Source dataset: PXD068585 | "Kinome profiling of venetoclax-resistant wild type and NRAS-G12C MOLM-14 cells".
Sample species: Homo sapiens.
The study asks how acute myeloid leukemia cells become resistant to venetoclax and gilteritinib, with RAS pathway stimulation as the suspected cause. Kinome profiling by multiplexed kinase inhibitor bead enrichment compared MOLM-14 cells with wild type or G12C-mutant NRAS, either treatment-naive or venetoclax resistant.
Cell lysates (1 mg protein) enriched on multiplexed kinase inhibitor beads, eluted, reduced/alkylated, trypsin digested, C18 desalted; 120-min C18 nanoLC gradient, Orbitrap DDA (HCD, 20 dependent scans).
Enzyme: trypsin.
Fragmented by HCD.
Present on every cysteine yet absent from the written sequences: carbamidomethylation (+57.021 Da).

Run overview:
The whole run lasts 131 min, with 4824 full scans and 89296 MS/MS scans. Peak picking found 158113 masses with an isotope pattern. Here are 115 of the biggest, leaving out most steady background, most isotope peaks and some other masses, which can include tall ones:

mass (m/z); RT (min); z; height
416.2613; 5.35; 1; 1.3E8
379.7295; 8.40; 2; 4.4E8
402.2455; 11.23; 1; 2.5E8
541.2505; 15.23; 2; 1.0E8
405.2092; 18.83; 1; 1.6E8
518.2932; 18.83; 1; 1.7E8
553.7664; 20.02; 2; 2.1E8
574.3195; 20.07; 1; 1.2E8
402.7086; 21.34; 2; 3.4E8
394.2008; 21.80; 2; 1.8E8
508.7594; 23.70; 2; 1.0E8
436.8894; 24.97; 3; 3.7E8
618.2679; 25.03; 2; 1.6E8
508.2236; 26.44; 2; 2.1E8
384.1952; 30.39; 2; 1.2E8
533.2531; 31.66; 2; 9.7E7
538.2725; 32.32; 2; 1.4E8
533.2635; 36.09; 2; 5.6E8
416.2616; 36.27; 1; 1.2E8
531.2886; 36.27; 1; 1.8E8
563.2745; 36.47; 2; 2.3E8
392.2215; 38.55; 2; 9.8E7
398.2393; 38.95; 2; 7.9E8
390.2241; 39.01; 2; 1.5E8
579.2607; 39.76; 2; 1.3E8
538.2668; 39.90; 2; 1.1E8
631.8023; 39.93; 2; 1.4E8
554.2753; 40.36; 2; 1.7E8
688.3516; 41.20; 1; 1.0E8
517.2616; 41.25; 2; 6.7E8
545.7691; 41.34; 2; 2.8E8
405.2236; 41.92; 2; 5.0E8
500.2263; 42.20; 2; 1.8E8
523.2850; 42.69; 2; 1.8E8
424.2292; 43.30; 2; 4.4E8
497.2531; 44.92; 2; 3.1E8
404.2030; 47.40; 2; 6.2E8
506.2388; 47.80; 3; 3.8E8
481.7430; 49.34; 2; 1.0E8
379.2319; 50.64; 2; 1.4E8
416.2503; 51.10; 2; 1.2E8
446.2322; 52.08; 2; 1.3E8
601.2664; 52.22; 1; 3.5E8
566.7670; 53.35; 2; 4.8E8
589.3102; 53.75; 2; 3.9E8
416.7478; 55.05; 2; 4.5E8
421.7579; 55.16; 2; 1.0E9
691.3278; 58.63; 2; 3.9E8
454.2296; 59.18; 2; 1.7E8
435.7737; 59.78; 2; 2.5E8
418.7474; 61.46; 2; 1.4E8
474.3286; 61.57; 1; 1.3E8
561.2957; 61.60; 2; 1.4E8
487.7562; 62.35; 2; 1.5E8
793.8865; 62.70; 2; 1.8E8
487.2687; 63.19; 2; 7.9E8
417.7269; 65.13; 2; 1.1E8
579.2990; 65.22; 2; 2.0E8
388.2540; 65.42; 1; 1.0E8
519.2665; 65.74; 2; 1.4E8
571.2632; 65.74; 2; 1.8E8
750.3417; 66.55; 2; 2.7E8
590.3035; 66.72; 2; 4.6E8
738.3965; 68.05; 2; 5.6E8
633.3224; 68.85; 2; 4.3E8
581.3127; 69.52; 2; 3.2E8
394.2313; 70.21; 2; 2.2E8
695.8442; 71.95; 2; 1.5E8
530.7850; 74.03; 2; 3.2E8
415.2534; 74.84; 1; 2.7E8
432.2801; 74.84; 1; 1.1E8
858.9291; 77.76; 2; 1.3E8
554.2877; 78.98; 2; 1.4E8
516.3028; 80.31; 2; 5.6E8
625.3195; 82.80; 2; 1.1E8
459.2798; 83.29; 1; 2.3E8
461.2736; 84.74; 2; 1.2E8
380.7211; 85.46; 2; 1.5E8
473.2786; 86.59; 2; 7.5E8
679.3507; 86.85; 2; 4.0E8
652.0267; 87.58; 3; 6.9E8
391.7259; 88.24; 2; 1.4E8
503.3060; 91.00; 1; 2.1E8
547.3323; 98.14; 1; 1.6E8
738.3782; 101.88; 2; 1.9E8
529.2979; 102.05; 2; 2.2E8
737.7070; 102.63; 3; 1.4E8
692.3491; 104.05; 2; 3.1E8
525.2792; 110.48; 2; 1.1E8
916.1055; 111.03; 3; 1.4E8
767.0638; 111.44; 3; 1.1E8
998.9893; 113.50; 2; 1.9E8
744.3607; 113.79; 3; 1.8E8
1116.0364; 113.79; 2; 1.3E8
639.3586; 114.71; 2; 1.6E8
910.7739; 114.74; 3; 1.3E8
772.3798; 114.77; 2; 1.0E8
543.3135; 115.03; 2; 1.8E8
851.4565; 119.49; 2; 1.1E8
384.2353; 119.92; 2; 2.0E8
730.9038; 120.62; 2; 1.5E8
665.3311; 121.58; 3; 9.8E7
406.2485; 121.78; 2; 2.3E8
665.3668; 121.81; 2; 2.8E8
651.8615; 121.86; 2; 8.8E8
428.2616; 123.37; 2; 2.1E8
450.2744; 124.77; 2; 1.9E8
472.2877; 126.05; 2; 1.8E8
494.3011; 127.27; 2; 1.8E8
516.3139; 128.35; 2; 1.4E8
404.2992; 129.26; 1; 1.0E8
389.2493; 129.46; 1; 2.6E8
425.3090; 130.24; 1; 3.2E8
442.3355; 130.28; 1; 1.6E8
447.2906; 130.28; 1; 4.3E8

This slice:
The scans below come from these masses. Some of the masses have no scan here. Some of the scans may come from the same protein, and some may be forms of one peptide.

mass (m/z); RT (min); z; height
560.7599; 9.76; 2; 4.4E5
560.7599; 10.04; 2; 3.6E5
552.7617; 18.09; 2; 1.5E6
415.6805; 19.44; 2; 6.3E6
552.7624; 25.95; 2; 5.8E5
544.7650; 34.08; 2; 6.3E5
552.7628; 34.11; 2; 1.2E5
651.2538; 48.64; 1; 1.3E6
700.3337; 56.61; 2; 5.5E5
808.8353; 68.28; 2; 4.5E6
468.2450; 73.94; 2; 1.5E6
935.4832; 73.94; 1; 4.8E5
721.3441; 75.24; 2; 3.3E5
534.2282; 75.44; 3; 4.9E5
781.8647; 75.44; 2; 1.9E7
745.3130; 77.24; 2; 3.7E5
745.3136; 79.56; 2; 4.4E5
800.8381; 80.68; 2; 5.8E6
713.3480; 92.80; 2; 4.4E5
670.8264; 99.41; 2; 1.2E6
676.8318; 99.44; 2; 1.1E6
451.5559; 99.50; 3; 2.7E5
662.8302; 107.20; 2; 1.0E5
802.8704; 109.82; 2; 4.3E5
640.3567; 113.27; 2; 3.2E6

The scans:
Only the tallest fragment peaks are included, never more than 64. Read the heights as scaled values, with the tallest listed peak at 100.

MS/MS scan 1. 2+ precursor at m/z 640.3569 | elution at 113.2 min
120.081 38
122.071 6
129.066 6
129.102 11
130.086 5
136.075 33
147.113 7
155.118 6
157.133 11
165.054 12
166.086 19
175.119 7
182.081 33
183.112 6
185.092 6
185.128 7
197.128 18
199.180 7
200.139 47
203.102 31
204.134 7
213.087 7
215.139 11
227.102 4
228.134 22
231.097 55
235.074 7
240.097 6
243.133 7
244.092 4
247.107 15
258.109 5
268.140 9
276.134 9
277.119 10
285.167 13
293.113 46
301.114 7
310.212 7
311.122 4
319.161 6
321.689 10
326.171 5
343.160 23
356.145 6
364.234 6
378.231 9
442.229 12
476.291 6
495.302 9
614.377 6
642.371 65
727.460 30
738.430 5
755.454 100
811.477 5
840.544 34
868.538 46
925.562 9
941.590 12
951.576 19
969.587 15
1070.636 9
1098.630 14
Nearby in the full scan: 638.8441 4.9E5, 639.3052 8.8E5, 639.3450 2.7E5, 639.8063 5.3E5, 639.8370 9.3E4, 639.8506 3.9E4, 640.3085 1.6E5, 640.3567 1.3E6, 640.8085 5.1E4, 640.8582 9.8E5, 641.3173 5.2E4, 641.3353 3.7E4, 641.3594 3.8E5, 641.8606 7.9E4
Best match: QRPIFIITEY, 0.99
What each peak is:
755.454 b6
642.371 b5
231.097 int(TE)
868.538 b7
293.113 y2-H2O
120.081 imm(F)
840.544 a7
136.075 imm(Y)
182.081 y1
203.102 int(TE-CO)
727.460 a6
951.576 b8-H2O
197.128 int(IT-H2O)
969.587 b8
1098.630 b9
285.167 b2
941.590 a8
215.139 int(IT)
321.689 b5^2
378.231 b6^2
268.140 b2-NH3
495.302 b4
1070.636 a9
213.087 int(TE-H2O)
476.291 b8-H2O^2
614.377 a5
738.430 b6-NH3
311.122 y2

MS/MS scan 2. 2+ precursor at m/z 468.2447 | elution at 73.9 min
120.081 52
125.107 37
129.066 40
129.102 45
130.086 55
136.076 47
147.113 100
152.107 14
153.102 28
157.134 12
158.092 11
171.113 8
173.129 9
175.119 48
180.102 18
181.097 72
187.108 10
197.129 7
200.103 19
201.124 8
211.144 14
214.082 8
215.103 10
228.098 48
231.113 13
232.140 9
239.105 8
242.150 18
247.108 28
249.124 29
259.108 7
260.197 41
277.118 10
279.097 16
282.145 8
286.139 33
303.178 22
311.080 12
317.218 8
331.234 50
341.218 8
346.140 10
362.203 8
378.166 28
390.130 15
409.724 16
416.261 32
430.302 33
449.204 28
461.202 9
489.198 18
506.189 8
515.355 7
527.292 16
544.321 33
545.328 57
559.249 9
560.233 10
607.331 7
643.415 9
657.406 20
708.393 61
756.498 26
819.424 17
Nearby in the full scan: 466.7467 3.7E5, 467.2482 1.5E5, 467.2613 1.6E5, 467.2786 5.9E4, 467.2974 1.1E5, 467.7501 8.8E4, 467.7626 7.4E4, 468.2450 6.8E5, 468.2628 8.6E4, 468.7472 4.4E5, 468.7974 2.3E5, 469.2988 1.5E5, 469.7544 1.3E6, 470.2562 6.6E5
Best match: [Acetyl]-GQYDVAIK, 0.90
What each peak is:
147.113 y1
708.393 y6
545.328 y5
130.086 y1-NH3
331.234 y3
228.098 b2
136.076 imm(Y)
129.102 y1-H2O
260.197 y2
286.139 int(DVA)
430.302 y4
378.166 int(YDV)
449.204 int(YDVA)
200.103 a2
819.424 y7-NH3
409.724 y7-H2O^2
506.189 b4

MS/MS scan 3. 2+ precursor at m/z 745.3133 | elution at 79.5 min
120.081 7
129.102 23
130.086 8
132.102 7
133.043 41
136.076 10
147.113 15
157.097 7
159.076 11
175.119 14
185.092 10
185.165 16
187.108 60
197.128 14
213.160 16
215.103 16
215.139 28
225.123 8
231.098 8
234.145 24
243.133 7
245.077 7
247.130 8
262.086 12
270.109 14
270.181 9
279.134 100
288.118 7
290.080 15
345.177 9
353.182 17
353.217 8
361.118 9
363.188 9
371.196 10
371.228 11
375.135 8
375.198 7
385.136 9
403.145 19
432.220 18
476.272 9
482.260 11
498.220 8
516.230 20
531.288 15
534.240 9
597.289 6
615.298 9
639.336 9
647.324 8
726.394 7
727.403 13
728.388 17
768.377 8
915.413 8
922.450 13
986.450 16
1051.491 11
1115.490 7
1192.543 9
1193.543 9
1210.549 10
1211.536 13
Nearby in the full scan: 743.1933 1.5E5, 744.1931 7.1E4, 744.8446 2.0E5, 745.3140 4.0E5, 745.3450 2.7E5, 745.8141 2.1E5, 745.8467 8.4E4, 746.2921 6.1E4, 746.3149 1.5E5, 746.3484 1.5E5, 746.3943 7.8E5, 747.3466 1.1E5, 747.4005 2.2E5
Best match: DVCEAM[Oxidation]EYLESK, 0.99
What each peak is:
187.108 a2
133.043 imm(C(cam))
234.145 y2
129.102 y1-H2O
986.450 y8
215.103 b2
147.113 y1
922.450 y8-CH4SO
1051.491 y9-CH4SO
136.076 imm(Y)
363.188 y3
361.118 int(CEA)
476.272 y4
639.336 y5
345.177 y3-H2O
915.413 y7
130.086 y1-NH3
375.135 b3
768.377 y6
1115.490 y9

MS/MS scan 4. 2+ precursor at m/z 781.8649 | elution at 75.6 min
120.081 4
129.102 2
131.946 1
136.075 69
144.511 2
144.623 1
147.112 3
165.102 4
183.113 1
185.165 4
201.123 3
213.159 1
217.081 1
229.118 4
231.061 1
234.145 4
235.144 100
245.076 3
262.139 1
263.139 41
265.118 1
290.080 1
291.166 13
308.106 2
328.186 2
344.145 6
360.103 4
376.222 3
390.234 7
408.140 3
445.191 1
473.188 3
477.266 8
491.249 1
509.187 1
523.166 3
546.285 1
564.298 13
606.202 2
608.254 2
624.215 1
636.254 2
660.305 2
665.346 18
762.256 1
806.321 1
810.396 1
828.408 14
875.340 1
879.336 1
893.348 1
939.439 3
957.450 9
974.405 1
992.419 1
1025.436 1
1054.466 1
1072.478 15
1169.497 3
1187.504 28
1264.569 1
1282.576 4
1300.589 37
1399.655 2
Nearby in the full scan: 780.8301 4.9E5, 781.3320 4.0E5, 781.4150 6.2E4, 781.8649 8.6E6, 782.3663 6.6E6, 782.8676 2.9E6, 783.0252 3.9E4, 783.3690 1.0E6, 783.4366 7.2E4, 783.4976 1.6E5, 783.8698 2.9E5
Best match: YVLDDEYTSSVGSK, 0.99
What each peak is:
235.144 a2
136.075 imm(Y)
263.139 b2
1300.589 y12
1187.504 y11
665.346 y7
1072.478 y10
828.408 y8
291.166 y3
564.298 y6
957.450 y9
477.266 y5
390.234 y4
344.145 int(LDD)
229.118 int(LD)
360.103 int(DDE)
234.145 y2
1282.576 y12-H2O
185.165 int(VL-CO)
1169.497 y11-H2O
201.123 int(LD-CO)
245.076 int(DE)
523.166 int(DDEY)
473.188 int(LDDE)
939.439 y9-H2O
147.112 y1
408.140 int(DEY)
376.222 b3
129.102 y1-H2O
1399.655 y13
328.186 int(VLD)
213.159 int(VL)
810.396 y8-H2O
1054.466 y10-H2O
491.249 b4
217.081 int(DE-CO)
265.118 int(YT)
509.187 int(DEYT)
231.061 int(DD)
546.285 y6-H2O

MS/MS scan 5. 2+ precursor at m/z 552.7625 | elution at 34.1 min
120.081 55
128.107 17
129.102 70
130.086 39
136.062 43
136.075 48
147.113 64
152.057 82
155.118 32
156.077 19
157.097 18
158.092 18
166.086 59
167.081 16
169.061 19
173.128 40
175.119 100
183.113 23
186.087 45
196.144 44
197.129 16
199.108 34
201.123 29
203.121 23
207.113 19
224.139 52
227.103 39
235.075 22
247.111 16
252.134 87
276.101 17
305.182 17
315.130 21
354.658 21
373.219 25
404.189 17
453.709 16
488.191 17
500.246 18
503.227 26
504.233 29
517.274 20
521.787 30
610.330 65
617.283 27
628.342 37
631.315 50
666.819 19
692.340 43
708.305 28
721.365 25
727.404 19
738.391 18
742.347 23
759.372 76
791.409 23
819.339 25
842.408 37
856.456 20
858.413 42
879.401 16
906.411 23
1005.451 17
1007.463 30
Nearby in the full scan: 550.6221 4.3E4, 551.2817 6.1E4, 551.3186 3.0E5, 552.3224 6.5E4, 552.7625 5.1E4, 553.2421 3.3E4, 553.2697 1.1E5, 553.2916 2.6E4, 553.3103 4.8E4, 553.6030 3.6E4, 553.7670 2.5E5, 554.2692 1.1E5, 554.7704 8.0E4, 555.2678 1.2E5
Best match: VM[Oxidation]MNLSHEK, 0.90
What each peak is:
129.102 y1-H2O
147.113 y1
858.413 y7
130.086 y1-NH3
503.227 y8^2
183.113 b2-CH4SO
500.246 y4
1005.451 y8
247.111 b2

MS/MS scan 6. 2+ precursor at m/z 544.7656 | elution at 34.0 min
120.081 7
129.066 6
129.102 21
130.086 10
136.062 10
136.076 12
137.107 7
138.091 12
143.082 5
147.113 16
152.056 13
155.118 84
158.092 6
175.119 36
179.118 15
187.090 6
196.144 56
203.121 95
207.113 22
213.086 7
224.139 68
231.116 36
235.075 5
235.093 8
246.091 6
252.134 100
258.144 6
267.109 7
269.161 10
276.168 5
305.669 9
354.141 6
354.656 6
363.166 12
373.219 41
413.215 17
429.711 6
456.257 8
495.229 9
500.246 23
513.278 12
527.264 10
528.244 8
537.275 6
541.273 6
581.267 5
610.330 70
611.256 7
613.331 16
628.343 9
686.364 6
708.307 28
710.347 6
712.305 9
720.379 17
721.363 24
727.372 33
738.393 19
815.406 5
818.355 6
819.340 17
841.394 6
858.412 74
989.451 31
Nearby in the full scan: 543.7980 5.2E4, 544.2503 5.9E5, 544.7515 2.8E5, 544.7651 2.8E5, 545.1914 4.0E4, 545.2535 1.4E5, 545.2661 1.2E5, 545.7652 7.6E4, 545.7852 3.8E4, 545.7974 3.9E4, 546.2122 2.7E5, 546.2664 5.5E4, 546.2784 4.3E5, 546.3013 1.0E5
Against scan 5, the neutral mass is about 15.99 Da lighter. The peaks in common include that scan's y1, y4 and y7. Moved by the same mass, divided by the ion's charge: scan 5's b2 to 231.116, y8 to 989.451, y8^2 to 495.229.
Best match: VMMNLSHEK, 0.99
What each peak is:
203.121 a2
858.412 y7
231.116 b2
727.372 y6
989.451 y8
500.246 y4
129.102 y1-H2O
413.215 y3
147.113 y1
613.331 y5
130.086 y1-NH3
495.229 y8^2
258.144 y2-H2O
429.711 y7^2
841.394 y7-NH3
354.141 int(SHE)
710.347 y6-NH3

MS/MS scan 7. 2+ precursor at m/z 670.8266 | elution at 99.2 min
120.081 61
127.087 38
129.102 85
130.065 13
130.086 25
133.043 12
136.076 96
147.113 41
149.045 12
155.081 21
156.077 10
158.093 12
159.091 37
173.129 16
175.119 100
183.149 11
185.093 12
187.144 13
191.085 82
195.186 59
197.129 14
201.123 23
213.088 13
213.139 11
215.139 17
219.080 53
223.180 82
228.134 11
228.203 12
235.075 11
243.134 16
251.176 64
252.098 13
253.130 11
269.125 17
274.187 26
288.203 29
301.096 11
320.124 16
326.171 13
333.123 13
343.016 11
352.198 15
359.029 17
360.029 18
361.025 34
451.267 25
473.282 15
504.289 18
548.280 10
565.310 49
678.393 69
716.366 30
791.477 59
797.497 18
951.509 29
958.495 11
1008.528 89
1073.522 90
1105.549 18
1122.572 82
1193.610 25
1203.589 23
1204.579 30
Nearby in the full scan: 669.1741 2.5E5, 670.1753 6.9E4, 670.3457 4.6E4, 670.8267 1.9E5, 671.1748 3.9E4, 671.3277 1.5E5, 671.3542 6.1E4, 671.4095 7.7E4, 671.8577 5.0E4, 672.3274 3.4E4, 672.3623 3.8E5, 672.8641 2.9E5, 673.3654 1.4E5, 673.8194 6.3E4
Best match: M[Oxidation]ANGCLLNYLR, 0.99
What each peak is:
175.119 y1
136.076 imm(Y)
1008.528 y8
1122.572 y9
191.085 a2
678.393 y5
791.477 y6
219.080 b2
565.310 y4
288.203 y2
951.509 y7
451.267 y3
1193.610 y10
155.081 b2-CH4SO
1105.549 y9-NH3
269.125 b3-CH4SO
333.123 b3
133.043 imm(C(cam))
158.093 y1-NH3
228.134 int(LN)
548.280 y4-NH3

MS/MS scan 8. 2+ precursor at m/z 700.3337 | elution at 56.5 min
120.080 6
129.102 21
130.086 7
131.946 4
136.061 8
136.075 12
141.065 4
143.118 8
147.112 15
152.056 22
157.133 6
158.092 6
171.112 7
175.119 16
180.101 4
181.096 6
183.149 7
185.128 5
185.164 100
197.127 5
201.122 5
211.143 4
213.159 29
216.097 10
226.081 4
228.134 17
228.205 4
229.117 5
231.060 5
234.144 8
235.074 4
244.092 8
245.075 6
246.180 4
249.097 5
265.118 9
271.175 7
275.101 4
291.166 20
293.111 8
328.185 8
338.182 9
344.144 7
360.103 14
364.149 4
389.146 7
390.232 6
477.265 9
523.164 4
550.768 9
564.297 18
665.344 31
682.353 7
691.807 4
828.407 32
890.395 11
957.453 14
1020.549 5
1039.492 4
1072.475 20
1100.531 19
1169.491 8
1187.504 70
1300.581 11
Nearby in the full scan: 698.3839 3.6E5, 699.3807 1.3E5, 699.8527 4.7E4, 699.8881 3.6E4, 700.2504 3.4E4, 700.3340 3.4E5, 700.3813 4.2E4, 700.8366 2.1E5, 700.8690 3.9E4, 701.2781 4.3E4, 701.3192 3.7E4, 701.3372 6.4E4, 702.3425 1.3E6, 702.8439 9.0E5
Relative to scan 4, this peptide measures about 163.06 Da lighter. Recurring here: scan 4's y5, y6, y7, y8, y9, y10, y11 and y12. Shifted by that mass: scan 4's b3 to 213.159 (b2 here), b4 to 328.185 (b3 here).
Best match: VLDDEYTSSVGSK, 0.99
What each peak is:
185.164 a2
1187.504 y11
828.407 y8
665.344 y7
213.159 b2
129.102 y1-H2O
1072.475 y10
291.166 y3
564.297 y6
147.112 y1
957.453 y9
360.103 int(DDE)
136.075 imm(Y)
1300.581 y12
265.118 int(YT)
477.265 y5
328.185 b3
293.111 int(EY)
1169.491 y11-H2O
234.144 y2
130.086 y1-NH3
344.144 int(LDD)
390.232 y4
245.075 int(DE)
229.117 int(LD)
231.060 int(DD)
201.122 int(LD-CO)
275.101 int(EY-H2O)
523.164 int(DDEY)

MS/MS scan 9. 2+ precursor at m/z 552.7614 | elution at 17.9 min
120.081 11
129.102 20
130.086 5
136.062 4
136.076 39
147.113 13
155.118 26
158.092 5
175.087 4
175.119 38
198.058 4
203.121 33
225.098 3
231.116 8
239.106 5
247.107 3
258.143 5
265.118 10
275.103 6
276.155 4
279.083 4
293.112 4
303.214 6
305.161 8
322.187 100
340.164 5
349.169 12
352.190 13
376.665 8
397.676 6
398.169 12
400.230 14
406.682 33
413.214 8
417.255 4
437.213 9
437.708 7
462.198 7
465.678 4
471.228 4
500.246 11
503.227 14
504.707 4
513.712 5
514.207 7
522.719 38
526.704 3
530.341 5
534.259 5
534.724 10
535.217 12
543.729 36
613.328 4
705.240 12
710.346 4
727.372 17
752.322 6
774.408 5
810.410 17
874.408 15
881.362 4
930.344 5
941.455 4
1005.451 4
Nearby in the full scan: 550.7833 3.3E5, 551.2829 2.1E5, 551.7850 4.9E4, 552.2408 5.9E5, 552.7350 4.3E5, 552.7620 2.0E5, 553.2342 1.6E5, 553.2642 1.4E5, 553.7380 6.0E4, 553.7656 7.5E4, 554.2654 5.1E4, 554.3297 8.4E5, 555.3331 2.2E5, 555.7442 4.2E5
The same precursor as scan 5, but 16 min earlier. A modification may sit on another residue here, which would move the fragments between the two sites. The peaks in common include scan 5's y1, y4, y8 and y8^2.
Best match: VMM[Oxidation]NLSHEK, 0.99
What each peak is:
203.121 a2
129.102 y1-H2O
810.410 y7-CH4SO
727.372 y6
874.408 y7
503.227 y8^2
147.113 y1
500.246 y4
231.116 b2
413.214 y3
462.198 int(M[Oxidation]NLS)
437.708 y7^2
258.143 y2-H2O
130.086 y1-NH3
941.455 y8-CH4SO
1005.451 y8
613.328 y5
276.155 y2
471.228 y8-CH4SO^2
710.346 y6-NH3

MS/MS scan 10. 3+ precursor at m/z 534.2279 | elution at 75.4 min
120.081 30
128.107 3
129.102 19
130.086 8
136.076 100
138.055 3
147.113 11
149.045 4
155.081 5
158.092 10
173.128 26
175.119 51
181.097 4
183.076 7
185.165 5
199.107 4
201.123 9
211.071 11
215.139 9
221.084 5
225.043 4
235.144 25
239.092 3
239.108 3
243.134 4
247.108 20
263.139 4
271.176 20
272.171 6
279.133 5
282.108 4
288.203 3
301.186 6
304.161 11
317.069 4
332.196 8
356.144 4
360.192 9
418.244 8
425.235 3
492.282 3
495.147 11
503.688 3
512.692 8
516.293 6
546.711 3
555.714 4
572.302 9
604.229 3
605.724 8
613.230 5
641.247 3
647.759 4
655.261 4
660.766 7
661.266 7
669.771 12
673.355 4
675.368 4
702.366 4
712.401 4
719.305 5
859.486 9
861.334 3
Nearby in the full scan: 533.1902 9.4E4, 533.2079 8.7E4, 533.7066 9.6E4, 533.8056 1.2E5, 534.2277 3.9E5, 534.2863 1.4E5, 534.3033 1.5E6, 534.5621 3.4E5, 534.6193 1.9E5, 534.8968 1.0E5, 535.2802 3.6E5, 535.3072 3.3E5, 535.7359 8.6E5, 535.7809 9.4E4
Best match: YVLDDEYTSSVGSK with a calcium ion in place of two protons (+37.947 Da) (unlocalised), 0.40
What each peak is:
136.076 imm(Y)
235.144 a2
129.102 y1-H2O
669.771 y12^2
147.113 y1
130.086 y1-NH3
661.266 y12-H2O^2 M+1
660.766 y12-H2O^2
719.305 y13^2
613.230 y11^2
263.139 b2
555.714 y10^2
604.229 y11-H2O^2
546.711 y10-H2O^2

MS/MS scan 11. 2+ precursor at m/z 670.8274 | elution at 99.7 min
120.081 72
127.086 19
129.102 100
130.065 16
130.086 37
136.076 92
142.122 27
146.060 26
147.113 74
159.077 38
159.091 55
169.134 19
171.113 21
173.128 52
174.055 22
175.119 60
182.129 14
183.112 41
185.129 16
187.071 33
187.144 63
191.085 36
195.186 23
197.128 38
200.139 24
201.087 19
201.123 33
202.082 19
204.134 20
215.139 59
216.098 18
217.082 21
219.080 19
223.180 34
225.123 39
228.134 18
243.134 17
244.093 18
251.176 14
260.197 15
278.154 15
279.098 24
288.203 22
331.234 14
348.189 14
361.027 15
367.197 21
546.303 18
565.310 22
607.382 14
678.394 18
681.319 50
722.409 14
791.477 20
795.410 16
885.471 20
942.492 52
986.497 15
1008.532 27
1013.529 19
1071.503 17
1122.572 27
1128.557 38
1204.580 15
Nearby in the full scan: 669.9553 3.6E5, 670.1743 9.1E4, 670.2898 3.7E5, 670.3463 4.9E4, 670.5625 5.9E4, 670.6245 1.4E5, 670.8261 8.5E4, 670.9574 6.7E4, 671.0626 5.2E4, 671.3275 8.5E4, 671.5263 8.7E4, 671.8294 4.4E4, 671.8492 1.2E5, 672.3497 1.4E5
The same precursor as scan 7. Shared peaks include that scan's b2, y1, y2, y4, y5, y6, y8 and y9.
Best match: M[Oxidation]ANGCLLNYLR, 0.90
What each peak is:
136.076 imm(Y)
175.119 y1
191.085 a2
1008.532 y8
1122.572 y9
288.203 y2
565.310 y4
791.477 y6
219.080 b2
678.394 y5

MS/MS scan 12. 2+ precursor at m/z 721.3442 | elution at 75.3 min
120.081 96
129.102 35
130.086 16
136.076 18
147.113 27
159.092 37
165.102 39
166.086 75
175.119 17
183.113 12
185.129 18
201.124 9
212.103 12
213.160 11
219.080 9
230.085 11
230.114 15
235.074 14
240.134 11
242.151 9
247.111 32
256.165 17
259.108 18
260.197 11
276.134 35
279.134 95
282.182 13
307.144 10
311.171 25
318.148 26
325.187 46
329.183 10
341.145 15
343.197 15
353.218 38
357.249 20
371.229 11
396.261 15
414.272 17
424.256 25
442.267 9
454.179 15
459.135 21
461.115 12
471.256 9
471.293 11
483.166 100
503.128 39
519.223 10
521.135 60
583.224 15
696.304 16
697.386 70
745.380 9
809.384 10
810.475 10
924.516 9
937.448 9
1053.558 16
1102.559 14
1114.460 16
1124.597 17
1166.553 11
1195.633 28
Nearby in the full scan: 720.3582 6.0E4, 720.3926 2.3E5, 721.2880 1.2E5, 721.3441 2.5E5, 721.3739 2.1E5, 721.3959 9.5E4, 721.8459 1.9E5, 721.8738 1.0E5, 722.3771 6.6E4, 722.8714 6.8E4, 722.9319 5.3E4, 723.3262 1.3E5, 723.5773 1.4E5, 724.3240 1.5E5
Best match: FQTQQLLEM[Oxidation]CK, 0.99
What each peak is:
120.081 imm(F)
276.134 b2
129.102 y1-H2O
147.113 y1
259.108 b2-NH3
130.086 y1-NH3
696.304 y5
583.224 y4
454.179 y3
1102.559 y9-CH4SO
1166.553 y9
809.384 y6
519.223 y4-CH4SO
307.144 y2
937.448 y7
Likely interfering peptide: VM[Oxidation]AAENIPENPLK (2+), giving b2 247.111, y2 260.197, b3 318.148, y3 357.249, y4 471.293, y6 697.386, y7 810.475, y8 924.516, y9 1053.558, y10 1124.597, y11 1195.633

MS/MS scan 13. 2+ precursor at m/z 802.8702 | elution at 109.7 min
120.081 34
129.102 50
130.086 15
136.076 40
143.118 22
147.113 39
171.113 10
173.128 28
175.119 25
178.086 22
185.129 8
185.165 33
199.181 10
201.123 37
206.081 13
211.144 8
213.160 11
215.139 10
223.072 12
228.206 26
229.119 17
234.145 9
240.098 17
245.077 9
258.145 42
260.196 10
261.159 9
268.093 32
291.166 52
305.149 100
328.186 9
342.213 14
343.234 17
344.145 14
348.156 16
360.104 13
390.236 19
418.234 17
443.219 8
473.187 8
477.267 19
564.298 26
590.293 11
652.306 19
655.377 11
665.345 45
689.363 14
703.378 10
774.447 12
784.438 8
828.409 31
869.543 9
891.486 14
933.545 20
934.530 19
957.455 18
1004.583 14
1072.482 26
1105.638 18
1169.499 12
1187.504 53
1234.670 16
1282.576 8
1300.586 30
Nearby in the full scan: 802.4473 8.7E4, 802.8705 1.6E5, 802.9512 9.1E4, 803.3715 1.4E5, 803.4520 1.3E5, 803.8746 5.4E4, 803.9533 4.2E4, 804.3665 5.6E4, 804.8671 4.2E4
Relative to scan 4, the neutral mass is about 42.01 Da heavier. Shared peaks include scan 4's y5, y6, y7, y8, y9, y10, y11 and y12. Shifted by that mass: that scan's b2 to 305.149, b3 to 418.234.
Best match: [Acetyl]-YVLDDEYTSSVGSK, 0.85
What each peak is:
305.149 b2
1187.504 y11
291.166 y3
129.102 y1-H2O
665.345 y7
136.076 imm(Y)
147.113 y1
201.123 int(LD-CO)
185.165 int(VL-CO)
828.409 y8
1300.586 y12
1072.482 y10
564.298 y6
178.086 a1
390.236 y4
477.267 y5
957.455 y9
229.119 int(LD)
418.234 b3
130.086 y1-NH3
344.145 int(LDD)
360.104 int(DDE)
206.081 b1
1169.499 y11-H2O
213.160 int(VL)
328.186 int(VLD)
245.077 int(DE)
234.145 y2
473.187 int(LDDE)
1282.576 y12-H2O

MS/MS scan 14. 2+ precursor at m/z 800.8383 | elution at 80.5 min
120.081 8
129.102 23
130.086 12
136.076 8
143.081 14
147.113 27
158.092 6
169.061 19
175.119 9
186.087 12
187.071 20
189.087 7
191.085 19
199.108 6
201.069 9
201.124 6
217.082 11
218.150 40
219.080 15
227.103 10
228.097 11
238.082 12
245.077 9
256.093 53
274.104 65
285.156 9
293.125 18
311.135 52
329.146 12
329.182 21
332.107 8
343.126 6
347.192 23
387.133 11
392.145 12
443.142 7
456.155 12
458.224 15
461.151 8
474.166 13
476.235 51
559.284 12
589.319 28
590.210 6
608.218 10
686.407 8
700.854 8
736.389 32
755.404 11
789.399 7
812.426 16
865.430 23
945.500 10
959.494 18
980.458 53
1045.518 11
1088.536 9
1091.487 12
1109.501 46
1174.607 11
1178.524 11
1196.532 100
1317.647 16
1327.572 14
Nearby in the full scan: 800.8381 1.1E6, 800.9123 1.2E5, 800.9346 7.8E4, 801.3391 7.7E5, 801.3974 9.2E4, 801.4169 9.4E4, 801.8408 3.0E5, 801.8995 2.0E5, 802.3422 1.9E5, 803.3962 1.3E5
Best match: EGSMSEDEFIEEAK, 0.99
What each peak is:
1196.532 y10
274.104 b3
256.093 b3-H2O
980.458 y8
476.235 y4
1109.501 y9
218.150 y2
736.389 y6
589.319 y5
147.113 y1
347.192 y3
129.102 y1-H2O
865.430 y7
329.182 y3-H2O
187.071 b2
191.085 int(SM-CO)
169.061 b2-H2O
458.224 y4-H2O
219.080 int(SM)
1327.572 y11
474.166 b5-H2O
392.145 int(DEF)
1091.487 y9-H2O
130.086 y1-NH3
387.133 b4-H2O
217.082 int(SE)
1178.524 y10-H2O
245.077 int(ED)
201.069 int(SM-H2O)
120.081 imm(F)
461.151 int(SEDE)
332.107 int(SED)
189.087 int(SE-CO)
201.124 y2-NH3

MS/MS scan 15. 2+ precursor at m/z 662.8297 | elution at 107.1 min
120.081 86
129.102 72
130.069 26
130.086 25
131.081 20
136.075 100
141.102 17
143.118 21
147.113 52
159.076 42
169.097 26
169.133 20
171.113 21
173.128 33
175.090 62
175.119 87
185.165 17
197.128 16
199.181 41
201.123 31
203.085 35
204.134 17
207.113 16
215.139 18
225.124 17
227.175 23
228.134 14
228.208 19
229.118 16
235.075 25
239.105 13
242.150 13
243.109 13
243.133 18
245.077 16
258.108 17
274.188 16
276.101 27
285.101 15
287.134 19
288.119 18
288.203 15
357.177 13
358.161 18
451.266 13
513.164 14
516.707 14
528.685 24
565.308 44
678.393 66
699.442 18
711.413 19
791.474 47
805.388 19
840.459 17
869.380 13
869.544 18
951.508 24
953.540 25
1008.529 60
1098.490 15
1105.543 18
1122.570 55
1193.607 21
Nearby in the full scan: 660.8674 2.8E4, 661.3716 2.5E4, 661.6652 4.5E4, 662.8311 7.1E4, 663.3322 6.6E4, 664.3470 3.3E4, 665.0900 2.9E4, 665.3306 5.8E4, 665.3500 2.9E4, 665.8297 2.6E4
Relative to scan 7, the neutral mass is about 15.99 Da lighter. Shared peaks include that scan's y3, y4, y5, y6, y7, y8, y9 and y10. Moved by the same mass: that scan's b2 to 203.085.
Best match: MANGCLLNYLR, 0.99
What each peak is:
136.075 imm(Y)
175.119 y1
678.393 y5
175.090 a2
1008.529 y8
1122.570 y9
791.474 y6
565.308 y4
203.085 b2
951.508 y7
1193.607 y10
1105.543 y9-NH3
288.203 y2
243.109 int(ANG)
451.266 y3

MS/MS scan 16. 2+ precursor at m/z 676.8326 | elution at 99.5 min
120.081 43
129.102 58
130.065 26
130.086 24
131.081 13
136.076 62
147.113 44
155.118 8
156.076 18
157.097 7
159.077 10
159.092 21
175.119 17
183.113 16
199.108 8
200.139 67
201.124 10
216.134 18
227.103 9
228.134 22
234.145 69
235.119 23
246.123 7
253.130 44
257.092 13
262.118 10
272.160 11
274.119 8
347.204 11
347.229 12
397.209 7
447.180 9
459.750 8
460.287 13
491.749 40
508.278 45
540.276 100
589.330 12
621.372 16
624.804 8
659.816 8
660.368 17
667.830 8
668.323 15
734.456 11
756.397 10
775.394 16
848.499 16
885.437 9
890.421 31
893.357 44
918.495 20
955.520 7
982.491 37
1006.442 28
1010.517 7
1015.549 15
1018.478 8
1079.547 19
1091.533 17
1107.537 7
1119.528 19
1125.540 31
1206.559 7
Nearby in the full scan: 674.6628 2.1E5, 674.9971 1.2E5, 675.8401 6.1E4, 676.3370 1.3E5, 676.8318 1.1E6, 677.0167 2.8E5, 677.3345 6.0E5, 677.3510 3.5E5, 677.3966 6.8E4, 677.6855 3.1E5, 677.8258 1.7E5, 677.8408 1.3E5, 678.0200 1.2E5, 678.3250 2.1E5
Best match: WSPPEVLM[Oxidation]YSK, 0.99
What each peak is:
540.276 y9^2
234.145 y2
136.076 imm(Y)
129.102 y1-H2O
508.278 y9-CH4SO^2
147.113 y1
491.749 y8^2
982.491 y8
130.086 y1-NH3
159.092 imm(W)
918.495 y8-CH4SO
1119.528 b9
1079.547 y9
216.134 y2-H2O
668.323 parent-NH3^2
1015.549 y9-CH4SO
756.397 y6
885.437 y7
274.119 b2
459.750 y8-CH4SO^2
667.830 parent-H2O^2
1206.559 b10
397.209 y3
246.123 a2
Likely interfering peptide: SAIVHLINYQDDAELATR (3+), giving b2 159.077, y1 175.119, b3 272.160, y3 347.204, y4 460.287, y5 589.330, b6 621.372, y6 660.368, b7 734.456, y7 775.394, b8 848.499, y8 890.421, y9 1018.478

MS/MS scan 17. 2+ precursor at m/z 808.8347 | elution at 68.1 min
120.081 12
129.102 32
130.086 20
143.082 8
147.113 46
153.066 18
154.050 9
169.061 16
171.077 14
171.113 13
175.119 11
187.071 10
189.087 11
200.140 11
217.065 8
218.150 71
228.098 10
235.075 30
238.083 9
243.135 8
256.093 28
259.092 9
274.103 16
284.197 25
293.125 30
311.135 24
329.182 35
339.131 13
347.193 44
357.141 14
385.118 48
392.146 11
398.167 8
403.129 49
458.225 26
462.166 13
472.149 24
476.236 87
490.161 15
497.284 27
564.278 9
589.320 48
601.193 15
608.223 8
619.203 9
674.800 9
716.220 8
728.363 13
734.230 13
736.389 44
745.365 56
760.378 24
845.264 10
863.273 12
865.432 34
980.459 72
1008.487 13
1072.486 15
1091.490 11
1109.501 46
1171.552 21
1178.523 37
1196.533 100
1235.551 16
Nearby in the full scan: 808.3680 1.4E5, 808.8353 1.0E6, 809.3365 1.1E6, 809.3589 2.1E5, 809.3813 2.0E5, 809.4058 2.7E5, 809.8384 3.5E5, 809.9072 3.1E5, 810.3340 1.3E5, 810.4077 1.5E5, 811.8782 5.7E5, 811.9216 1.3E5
Compared with scan 14, the neutral mass is about 15.99 Da heavier. The peaks in common include scan 14's y3, y4, y5, y6, y7, y8, y9 and y10.
Best match: EGSM[Oxidation]SEDEFIEEAK, 0.99
What each peak is:
1196.533 y10
476.236 y4
980.459 y8
218.150 y2
403.129 b4-H2O
589.320 y5
1109.501 y9
147.113 y1
736.389 y6
347.193 y3
1178.523 y10-H2O
329.182 y3-H2O
865.432 y7
129.102 y1-H2O
235.075 int(SM[Oxidation])
256.093 b3-H2O
458.225 y4-H2O
130.086 y1-NH3
169.061 b2-H2O
274.103 b3
490.161 b5-H2O
357.141 b4-CH4SO
734.230 b7-H2O
120.081 imm(F)
863.273 b8-H2O
392.146 int(DEF)
1091.490 y9-H2O
200.140 y2-H2O
187.071 b2
259.092 int(EE)
619.203 b6-H2O
243.135 int(IE)
217.065 int(SM[Oxidation]-H2O)
Likely interfering peptide: VALVYGQM[Oxidation]NEPPGAR (2+), giving b2 171.113, y1 175.119, b3 284.197, y5 497.284, y10 1072.486, y11 1235.551

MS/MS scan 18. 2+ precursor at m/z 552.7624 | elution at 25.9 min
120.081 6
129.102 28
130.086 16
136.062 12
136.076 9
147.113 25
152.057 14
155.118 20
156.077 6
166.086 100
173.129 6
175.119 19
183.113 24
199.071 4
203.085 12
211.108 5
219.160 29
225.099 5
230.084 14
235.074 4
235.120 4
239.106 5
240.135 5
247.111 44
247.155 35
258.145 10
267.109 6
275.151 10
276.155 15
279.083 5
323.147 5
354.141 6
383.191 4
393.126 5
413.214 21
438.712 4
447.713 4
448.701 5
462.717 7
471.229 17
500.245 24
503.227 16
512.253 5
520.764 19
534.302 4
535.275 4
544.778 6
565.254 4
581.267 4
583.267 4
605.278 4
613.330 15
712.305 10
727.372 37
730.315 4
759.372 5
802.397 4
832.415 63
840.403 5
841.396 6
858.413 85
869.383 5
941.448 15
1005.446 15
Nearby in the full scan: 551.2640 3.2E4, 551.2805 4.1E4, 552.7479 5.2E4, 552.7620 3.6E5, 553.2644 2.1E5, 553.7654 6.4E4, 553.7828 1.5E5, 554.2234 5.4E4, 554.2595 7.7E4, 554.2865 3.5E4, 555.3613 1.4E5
Same precursor as scan 5, but 8 min earlier. Shared peaks include that scan's b2, y1, y4, y7, y8 and y8^2.
Best match: VM[Oxidation]MNLSHEK, 0.99
What each peak is:
858.413 y7
247.111 b2
727.372 y6
129.102 y1-H2O
147.113 y1
183.113 b2-CH4SO
500.245 y4
413.214 y3
520.764 parent-CH4SO^2
471.229 y8-CH4SO^2
503.227 y8^2
130.086 y1-NH3
276.155 y2
613.330 y5
941.448 y8-CH4SO
1005.446 y8
258.145 y2-H2O
354.141 int(SHE)
840.403 y7-H2O
393.126 int(M[Oxidation]MN)
605.278 b5

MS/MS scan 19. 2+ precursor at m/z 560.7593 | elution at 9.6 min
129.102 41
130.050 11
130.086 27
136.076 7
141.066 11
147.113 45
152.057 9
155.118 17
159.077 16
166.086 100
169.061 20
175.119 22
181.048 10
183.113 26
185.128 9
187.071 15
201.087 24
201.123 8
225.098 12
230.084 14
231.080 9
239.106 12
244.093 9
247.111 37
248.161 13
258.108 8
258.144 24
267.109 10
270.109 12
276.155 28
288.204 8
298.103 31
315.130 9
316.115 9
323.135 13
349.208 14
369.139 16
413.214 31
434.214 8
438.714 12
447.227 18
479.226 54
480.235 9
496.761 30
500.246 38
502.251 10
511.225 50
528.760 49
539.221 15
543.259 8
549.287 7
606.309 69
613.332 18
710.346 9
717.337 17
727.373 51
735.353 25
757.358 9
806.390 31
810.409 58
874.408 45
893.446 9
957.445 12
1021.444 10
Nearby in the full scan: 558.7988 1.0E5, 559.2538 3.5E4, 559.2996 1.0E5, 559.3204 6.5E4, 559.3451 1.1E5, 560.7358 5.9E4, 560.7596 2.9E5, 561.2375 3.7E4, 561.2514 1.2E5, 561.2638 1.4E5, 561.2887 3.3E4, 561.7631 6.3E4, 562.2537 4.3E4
Against scan 5, this peptide measures about 15.99 Da heavier. The peaks in common include scan 5's b2, y1 and y4. Shifted by that mass, divided by the ion's charge: scan 5's y7 to 874.408, y8 to 1021.444, y8^2 to 511.225.
Best match: VM[Oxidation]M[Oxidation]NLSHEK, 0.99
What each peak is:
810.409 y7-CH4SO
479.226 y8-CH4SO^2
727.373 y6
511.225 y8^2
528.760 parent-CH4SO^2
147.113 y1
874.408 y7
129.102 y1-H2O
500.246 y4
247.111 b2
413.214 y3
276.155 y2
130.086 y1-NH3
183.113 b2-CH4SO
258.144 y2-H2O
613.332 y5
957.445 y8-CH4SO
1021.444 y8
710.346 y6-NH3

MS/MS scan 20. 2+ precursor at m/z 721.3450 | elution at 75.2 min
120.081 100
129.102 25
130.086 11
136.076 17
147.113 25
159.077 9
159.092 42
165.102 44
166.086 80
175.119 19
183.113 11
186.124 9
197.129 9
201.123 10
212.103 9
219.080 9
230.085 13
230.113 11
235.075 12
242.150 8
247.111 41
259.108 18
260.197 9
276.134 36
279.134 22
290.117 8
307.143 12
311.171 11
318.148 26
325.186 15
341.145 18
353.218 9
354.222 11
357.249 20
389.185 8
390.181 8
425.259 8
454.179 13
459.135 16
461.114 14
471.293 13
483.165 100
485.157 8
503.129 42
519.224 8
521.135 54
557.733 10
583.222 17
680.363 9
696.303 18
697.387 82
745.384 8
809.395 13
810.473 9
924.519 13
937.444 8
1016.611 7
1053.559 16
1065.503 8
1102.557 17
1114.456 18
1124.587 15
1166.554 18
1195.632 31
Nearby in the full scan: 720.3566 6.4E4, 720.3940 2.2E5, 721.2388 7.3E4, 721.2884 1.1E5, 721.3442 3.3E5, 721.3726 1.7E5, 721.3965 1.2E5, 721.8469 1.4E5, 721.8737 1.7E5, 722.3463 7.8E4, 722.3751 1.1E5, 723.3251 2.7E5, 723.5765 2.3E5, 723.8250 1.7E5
Same precursor as scan 12 and at about the same time. The peaks in common include scan 12's y1, y2, y3, y4, y5, y6, y7 and y9.
Best match: FQTQQLLEM[Oxidation]CK, 0.99
What each peak is:
120.081 imm(F)
276.134 b2
147.113 y1
129.102 y1-H2O
696.303 y5
259.108 b2-NH3
1166.554 y9
583.222 y4
1102.557 y9-CH4SO
809.395 y6
454.179 y3
307.143 y2
130.086 y1-NH3
519.224 y4-CH4SO
937.444 y7
290.117 y2-NH3
1065.503 y8
390.181 y3-CH4SO
Likely interfering peptide: VM[Oxidation]AAENIPENPLK (2+), giving b2 247.111, y2 260.197, b3 318.148, y3 357.249, b4 389.185, y4 471.293, y6 697.387, y7 810.473, y8 924.519, y9 1053.559, y10 1124.587, y11 1195.632

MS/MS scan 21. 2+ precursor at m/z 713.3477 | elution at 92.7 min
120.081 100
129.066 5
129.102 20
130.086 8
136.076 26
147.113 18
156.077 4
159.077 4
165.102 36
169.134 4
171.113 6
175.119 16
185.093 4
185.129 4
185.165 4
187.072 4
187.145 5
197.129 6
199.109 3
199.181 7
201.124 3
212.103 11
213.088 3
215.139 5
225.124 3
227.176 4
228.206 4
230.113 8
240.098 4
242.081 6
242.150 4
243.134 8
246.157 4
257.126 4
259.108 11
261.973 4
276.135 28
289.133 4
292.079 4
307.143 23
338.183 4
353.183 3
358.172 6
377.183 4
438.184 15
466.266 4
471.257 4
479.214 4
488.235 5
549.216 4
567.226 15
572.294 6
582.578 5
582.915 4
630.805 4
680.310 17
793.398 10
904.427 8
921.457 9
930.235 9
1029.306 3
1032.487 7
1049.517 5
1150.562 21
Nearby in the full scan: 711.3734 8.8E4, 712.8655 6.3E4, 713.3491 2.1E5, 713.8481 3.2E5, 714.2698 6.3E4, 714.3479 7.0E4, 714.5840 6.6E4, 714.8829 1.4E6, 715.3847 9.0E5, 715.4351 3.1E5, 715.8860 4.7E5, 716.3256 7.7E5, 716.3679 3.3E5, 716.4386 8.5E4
Against scan 12, the neutral mass is about 15.99 Da lighter. Shared peaks include that scan's b2, y1 and y2. Shifted by that mass: that scan's y3 to 438.184, y4 to 567.226, y5 to 680.310, y6 to 793.398, y7 to 921.457.
Best match: FQTQQLLEMCK, 0.99
What each peak is:
120.081 imm(F)
276.135 b2
307.143 y2
1150.562 y9
129.102 y1-H2O
147.113 y1
680.310 y5
438.184 y3
567.226 y4
212.103 int(QT-H2O)
259.108 b2-NH3
793.398 y6
921.457 y7
230.113 int(QT)
904.427 y7-NH3
130.086 y1-NH3
243.134 int(LE)
1032.487 y8-NH3
199.181 int(LL-CO)
358.172 int(QTQ)
215.139 int(LE-CO)
1049.517 y8
471.257 int(TQQL)
377.183 b3
242.150 int(QL)
549.216 y4-H2O
630.805 y10-H2O^2
289.133 y2-H2O
257.126 int(QQ)
227.176 int(LL)
292.079 int(MC)
225.124 int(LE-H2O)

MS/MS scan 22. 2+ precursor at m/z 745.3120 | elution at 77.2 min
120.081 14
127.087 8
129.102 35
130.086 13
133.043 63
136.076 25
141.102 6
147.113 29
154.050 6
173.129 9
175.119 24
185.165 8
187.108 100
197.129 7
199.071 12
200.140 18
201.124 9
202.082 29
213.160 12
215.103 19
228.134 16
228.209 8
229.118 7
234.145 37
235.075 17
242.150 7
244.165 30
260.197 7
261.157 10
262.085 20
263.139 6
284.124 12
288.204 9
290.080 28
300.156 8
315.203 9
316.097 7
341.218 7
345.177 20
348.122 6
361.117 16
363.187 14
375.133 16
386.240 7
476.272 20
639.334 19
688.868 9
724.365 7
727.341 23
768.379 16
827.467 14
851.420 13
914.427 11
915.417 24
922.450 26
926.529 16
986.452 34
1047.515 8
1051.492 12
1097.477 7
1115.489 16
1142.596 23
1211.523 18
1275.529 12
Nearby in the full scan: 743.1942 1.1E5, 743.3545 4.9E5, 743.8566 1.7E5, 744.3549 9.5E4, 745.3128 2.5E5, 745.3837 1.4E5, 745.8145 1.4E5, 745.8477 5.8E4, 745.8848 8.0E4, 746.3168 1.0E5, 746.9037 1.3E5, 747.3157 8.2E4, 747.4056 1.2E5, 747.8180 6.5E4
Same precursor as scan 3, but 2 min earlier. Shared peaks include that scan's y2, y3, y4, y5, y6, y7, y8 and y9.
Best match: DVCEAM[Oxidation]EYLESK, 0.99
What each peak is:
187.108 a2
133.043 imm(C(cam))
234.145 y2
129.102 y1-H2O
986.452 y8
147.113 y1
922.450 y8-CH4SO
136.076 imm(Y)
915.417 y7
476.272 y4
345.177 y3-H2O
639.334 y5
215.103 b2
1211.523 y10-CH4SO
1115.489 y9
361.117 int(CEA)
768.379 y6
375.133 b3
363.187 y3
851.420 y7-CH4SO
130.086 y1-NH3
1051.492 y9-CH4SO
1275.529 y10
1097.477 y9-H2O
348.122 int(EAM[Oxidation])

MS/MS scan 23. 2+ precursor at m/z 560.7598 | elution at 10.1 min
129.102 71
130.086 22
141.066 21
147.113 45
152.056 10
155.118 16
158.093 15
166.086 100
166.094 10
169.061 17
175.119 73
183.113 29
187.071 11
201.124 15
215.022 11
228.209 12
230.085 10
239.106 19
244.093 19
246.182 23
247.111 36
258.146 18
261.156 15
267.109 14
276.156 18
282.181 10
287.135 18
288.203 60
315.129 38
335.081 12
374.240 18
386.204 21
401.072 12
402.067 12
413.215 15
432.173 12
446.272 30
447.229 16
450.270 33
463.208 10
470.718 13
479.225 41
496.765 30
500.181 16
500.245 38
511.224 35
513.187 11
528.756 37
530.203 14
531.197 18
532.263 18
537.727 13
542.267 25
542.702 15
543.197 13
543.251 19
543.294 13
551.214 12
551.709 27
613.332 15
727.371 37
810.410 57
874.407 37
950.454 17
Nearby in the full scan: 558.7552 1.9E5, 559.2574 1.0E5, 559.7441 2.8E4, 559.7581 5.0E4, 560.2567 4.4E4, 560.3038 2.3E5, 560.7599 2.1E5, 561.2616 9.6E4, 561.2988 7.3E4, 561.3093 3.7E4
Same precursor as scan 19. The peaks in common include scan 19's y1, y2, y3, y4, y5, y6, y7 and y8^2.
Best match: VM[Oxidation]M[Oxidation]NLSHEK, 0.99
What each peak is:
129.102 y1-H2O
810.410 y7-CH4SO
147.113 y1
479.225 y8-CH4SO^2
500.245 y4
874.407 y7
727.371 y6
247.111 b2
511.224 y8^2
183.113 b2-CH4SO
130.086 y1-NH3
258.146 y2-H2O
276.156 y2
413.215 y3
613.332 y5

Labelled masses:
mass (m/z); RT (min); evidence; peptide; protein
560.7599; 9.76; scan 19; VM[Oxidation]M[Oxidation]NLSHEK; BTK
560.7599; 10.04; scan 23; VM[Oxidation]M[Oxidation]NLSHEK; BTK
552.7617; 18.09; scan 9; VMM[Oxidation]NLSHEK; BTK
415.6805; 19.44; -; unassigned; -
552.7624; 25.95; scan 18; VM[Oxidation]MNLSHEK; BTK
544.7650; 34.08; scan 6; VMMNLSHEK; BTK
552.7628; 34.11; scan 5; VM[Oxidation]MNLSHEK; BTK
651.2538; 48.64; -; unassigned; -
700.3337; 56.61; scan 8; VLDDEYTSSVGSK; BTK
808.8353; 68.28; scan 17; EGSM[Oxidation]SEDEFIEEAK; BTK
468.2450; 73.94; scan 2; [Acetyl]-GQYDVAIK; BTK
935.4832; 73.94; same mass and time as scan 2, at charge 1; [Acetyl]-GQYDVAIK; BTK
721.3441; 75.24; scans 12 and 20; FQTQQLLEM[Oxidation]CK; BTK
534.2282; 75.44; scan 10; YVLDDEYTSSVGSK and a calcium ion in place of two protons (+37.947 Da), position not fixed by the fragments (only a guess); BTK, if the peptide is right
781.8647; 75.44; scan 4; YVLDDEYTSSVGSK; BTK
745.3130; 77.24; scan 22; DVCEAM[Oxidation]EYLESK; BTK
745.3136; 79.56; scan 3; DVCEAM[Oxidation]EYLESK; BTK
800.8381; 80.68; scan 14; EGSMSEDEFIEEAK; BTK
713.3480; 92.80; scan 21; FQTQQLLEMCK; BTK
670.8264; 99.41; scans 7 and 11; M[Oxidation]ANGCLLNYLR; BTK
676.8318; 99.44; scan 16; WSPPEVLM[Oxidation]YSK; BTK
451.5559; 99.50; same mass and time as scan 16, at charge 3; WSPPEVLM[Oxidation]YSK; BTK
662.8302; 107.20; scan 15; MANGCLLNYLR; BTK
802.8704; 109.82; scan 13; [Acetyl]-YVLDDEYTSSVGSK; BTK
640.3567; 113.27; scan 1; QRPIFIITEY; BTK

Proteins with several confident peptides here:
- Scans 1, 2, 3, 4, 5, 6, 7, 8, 9, 11, 12, 13, 14, 15, 16, 17, 18, 19, 20, 21, 22 and 23: 10 peptides of Tyrosine-protein kinase BTK (BTK, Q06187). These scans cover residues 423-430, 434-456, 467-487, 493-515, 545-558 and 563-573 of its 659 residues. Scan 10 may belong here too.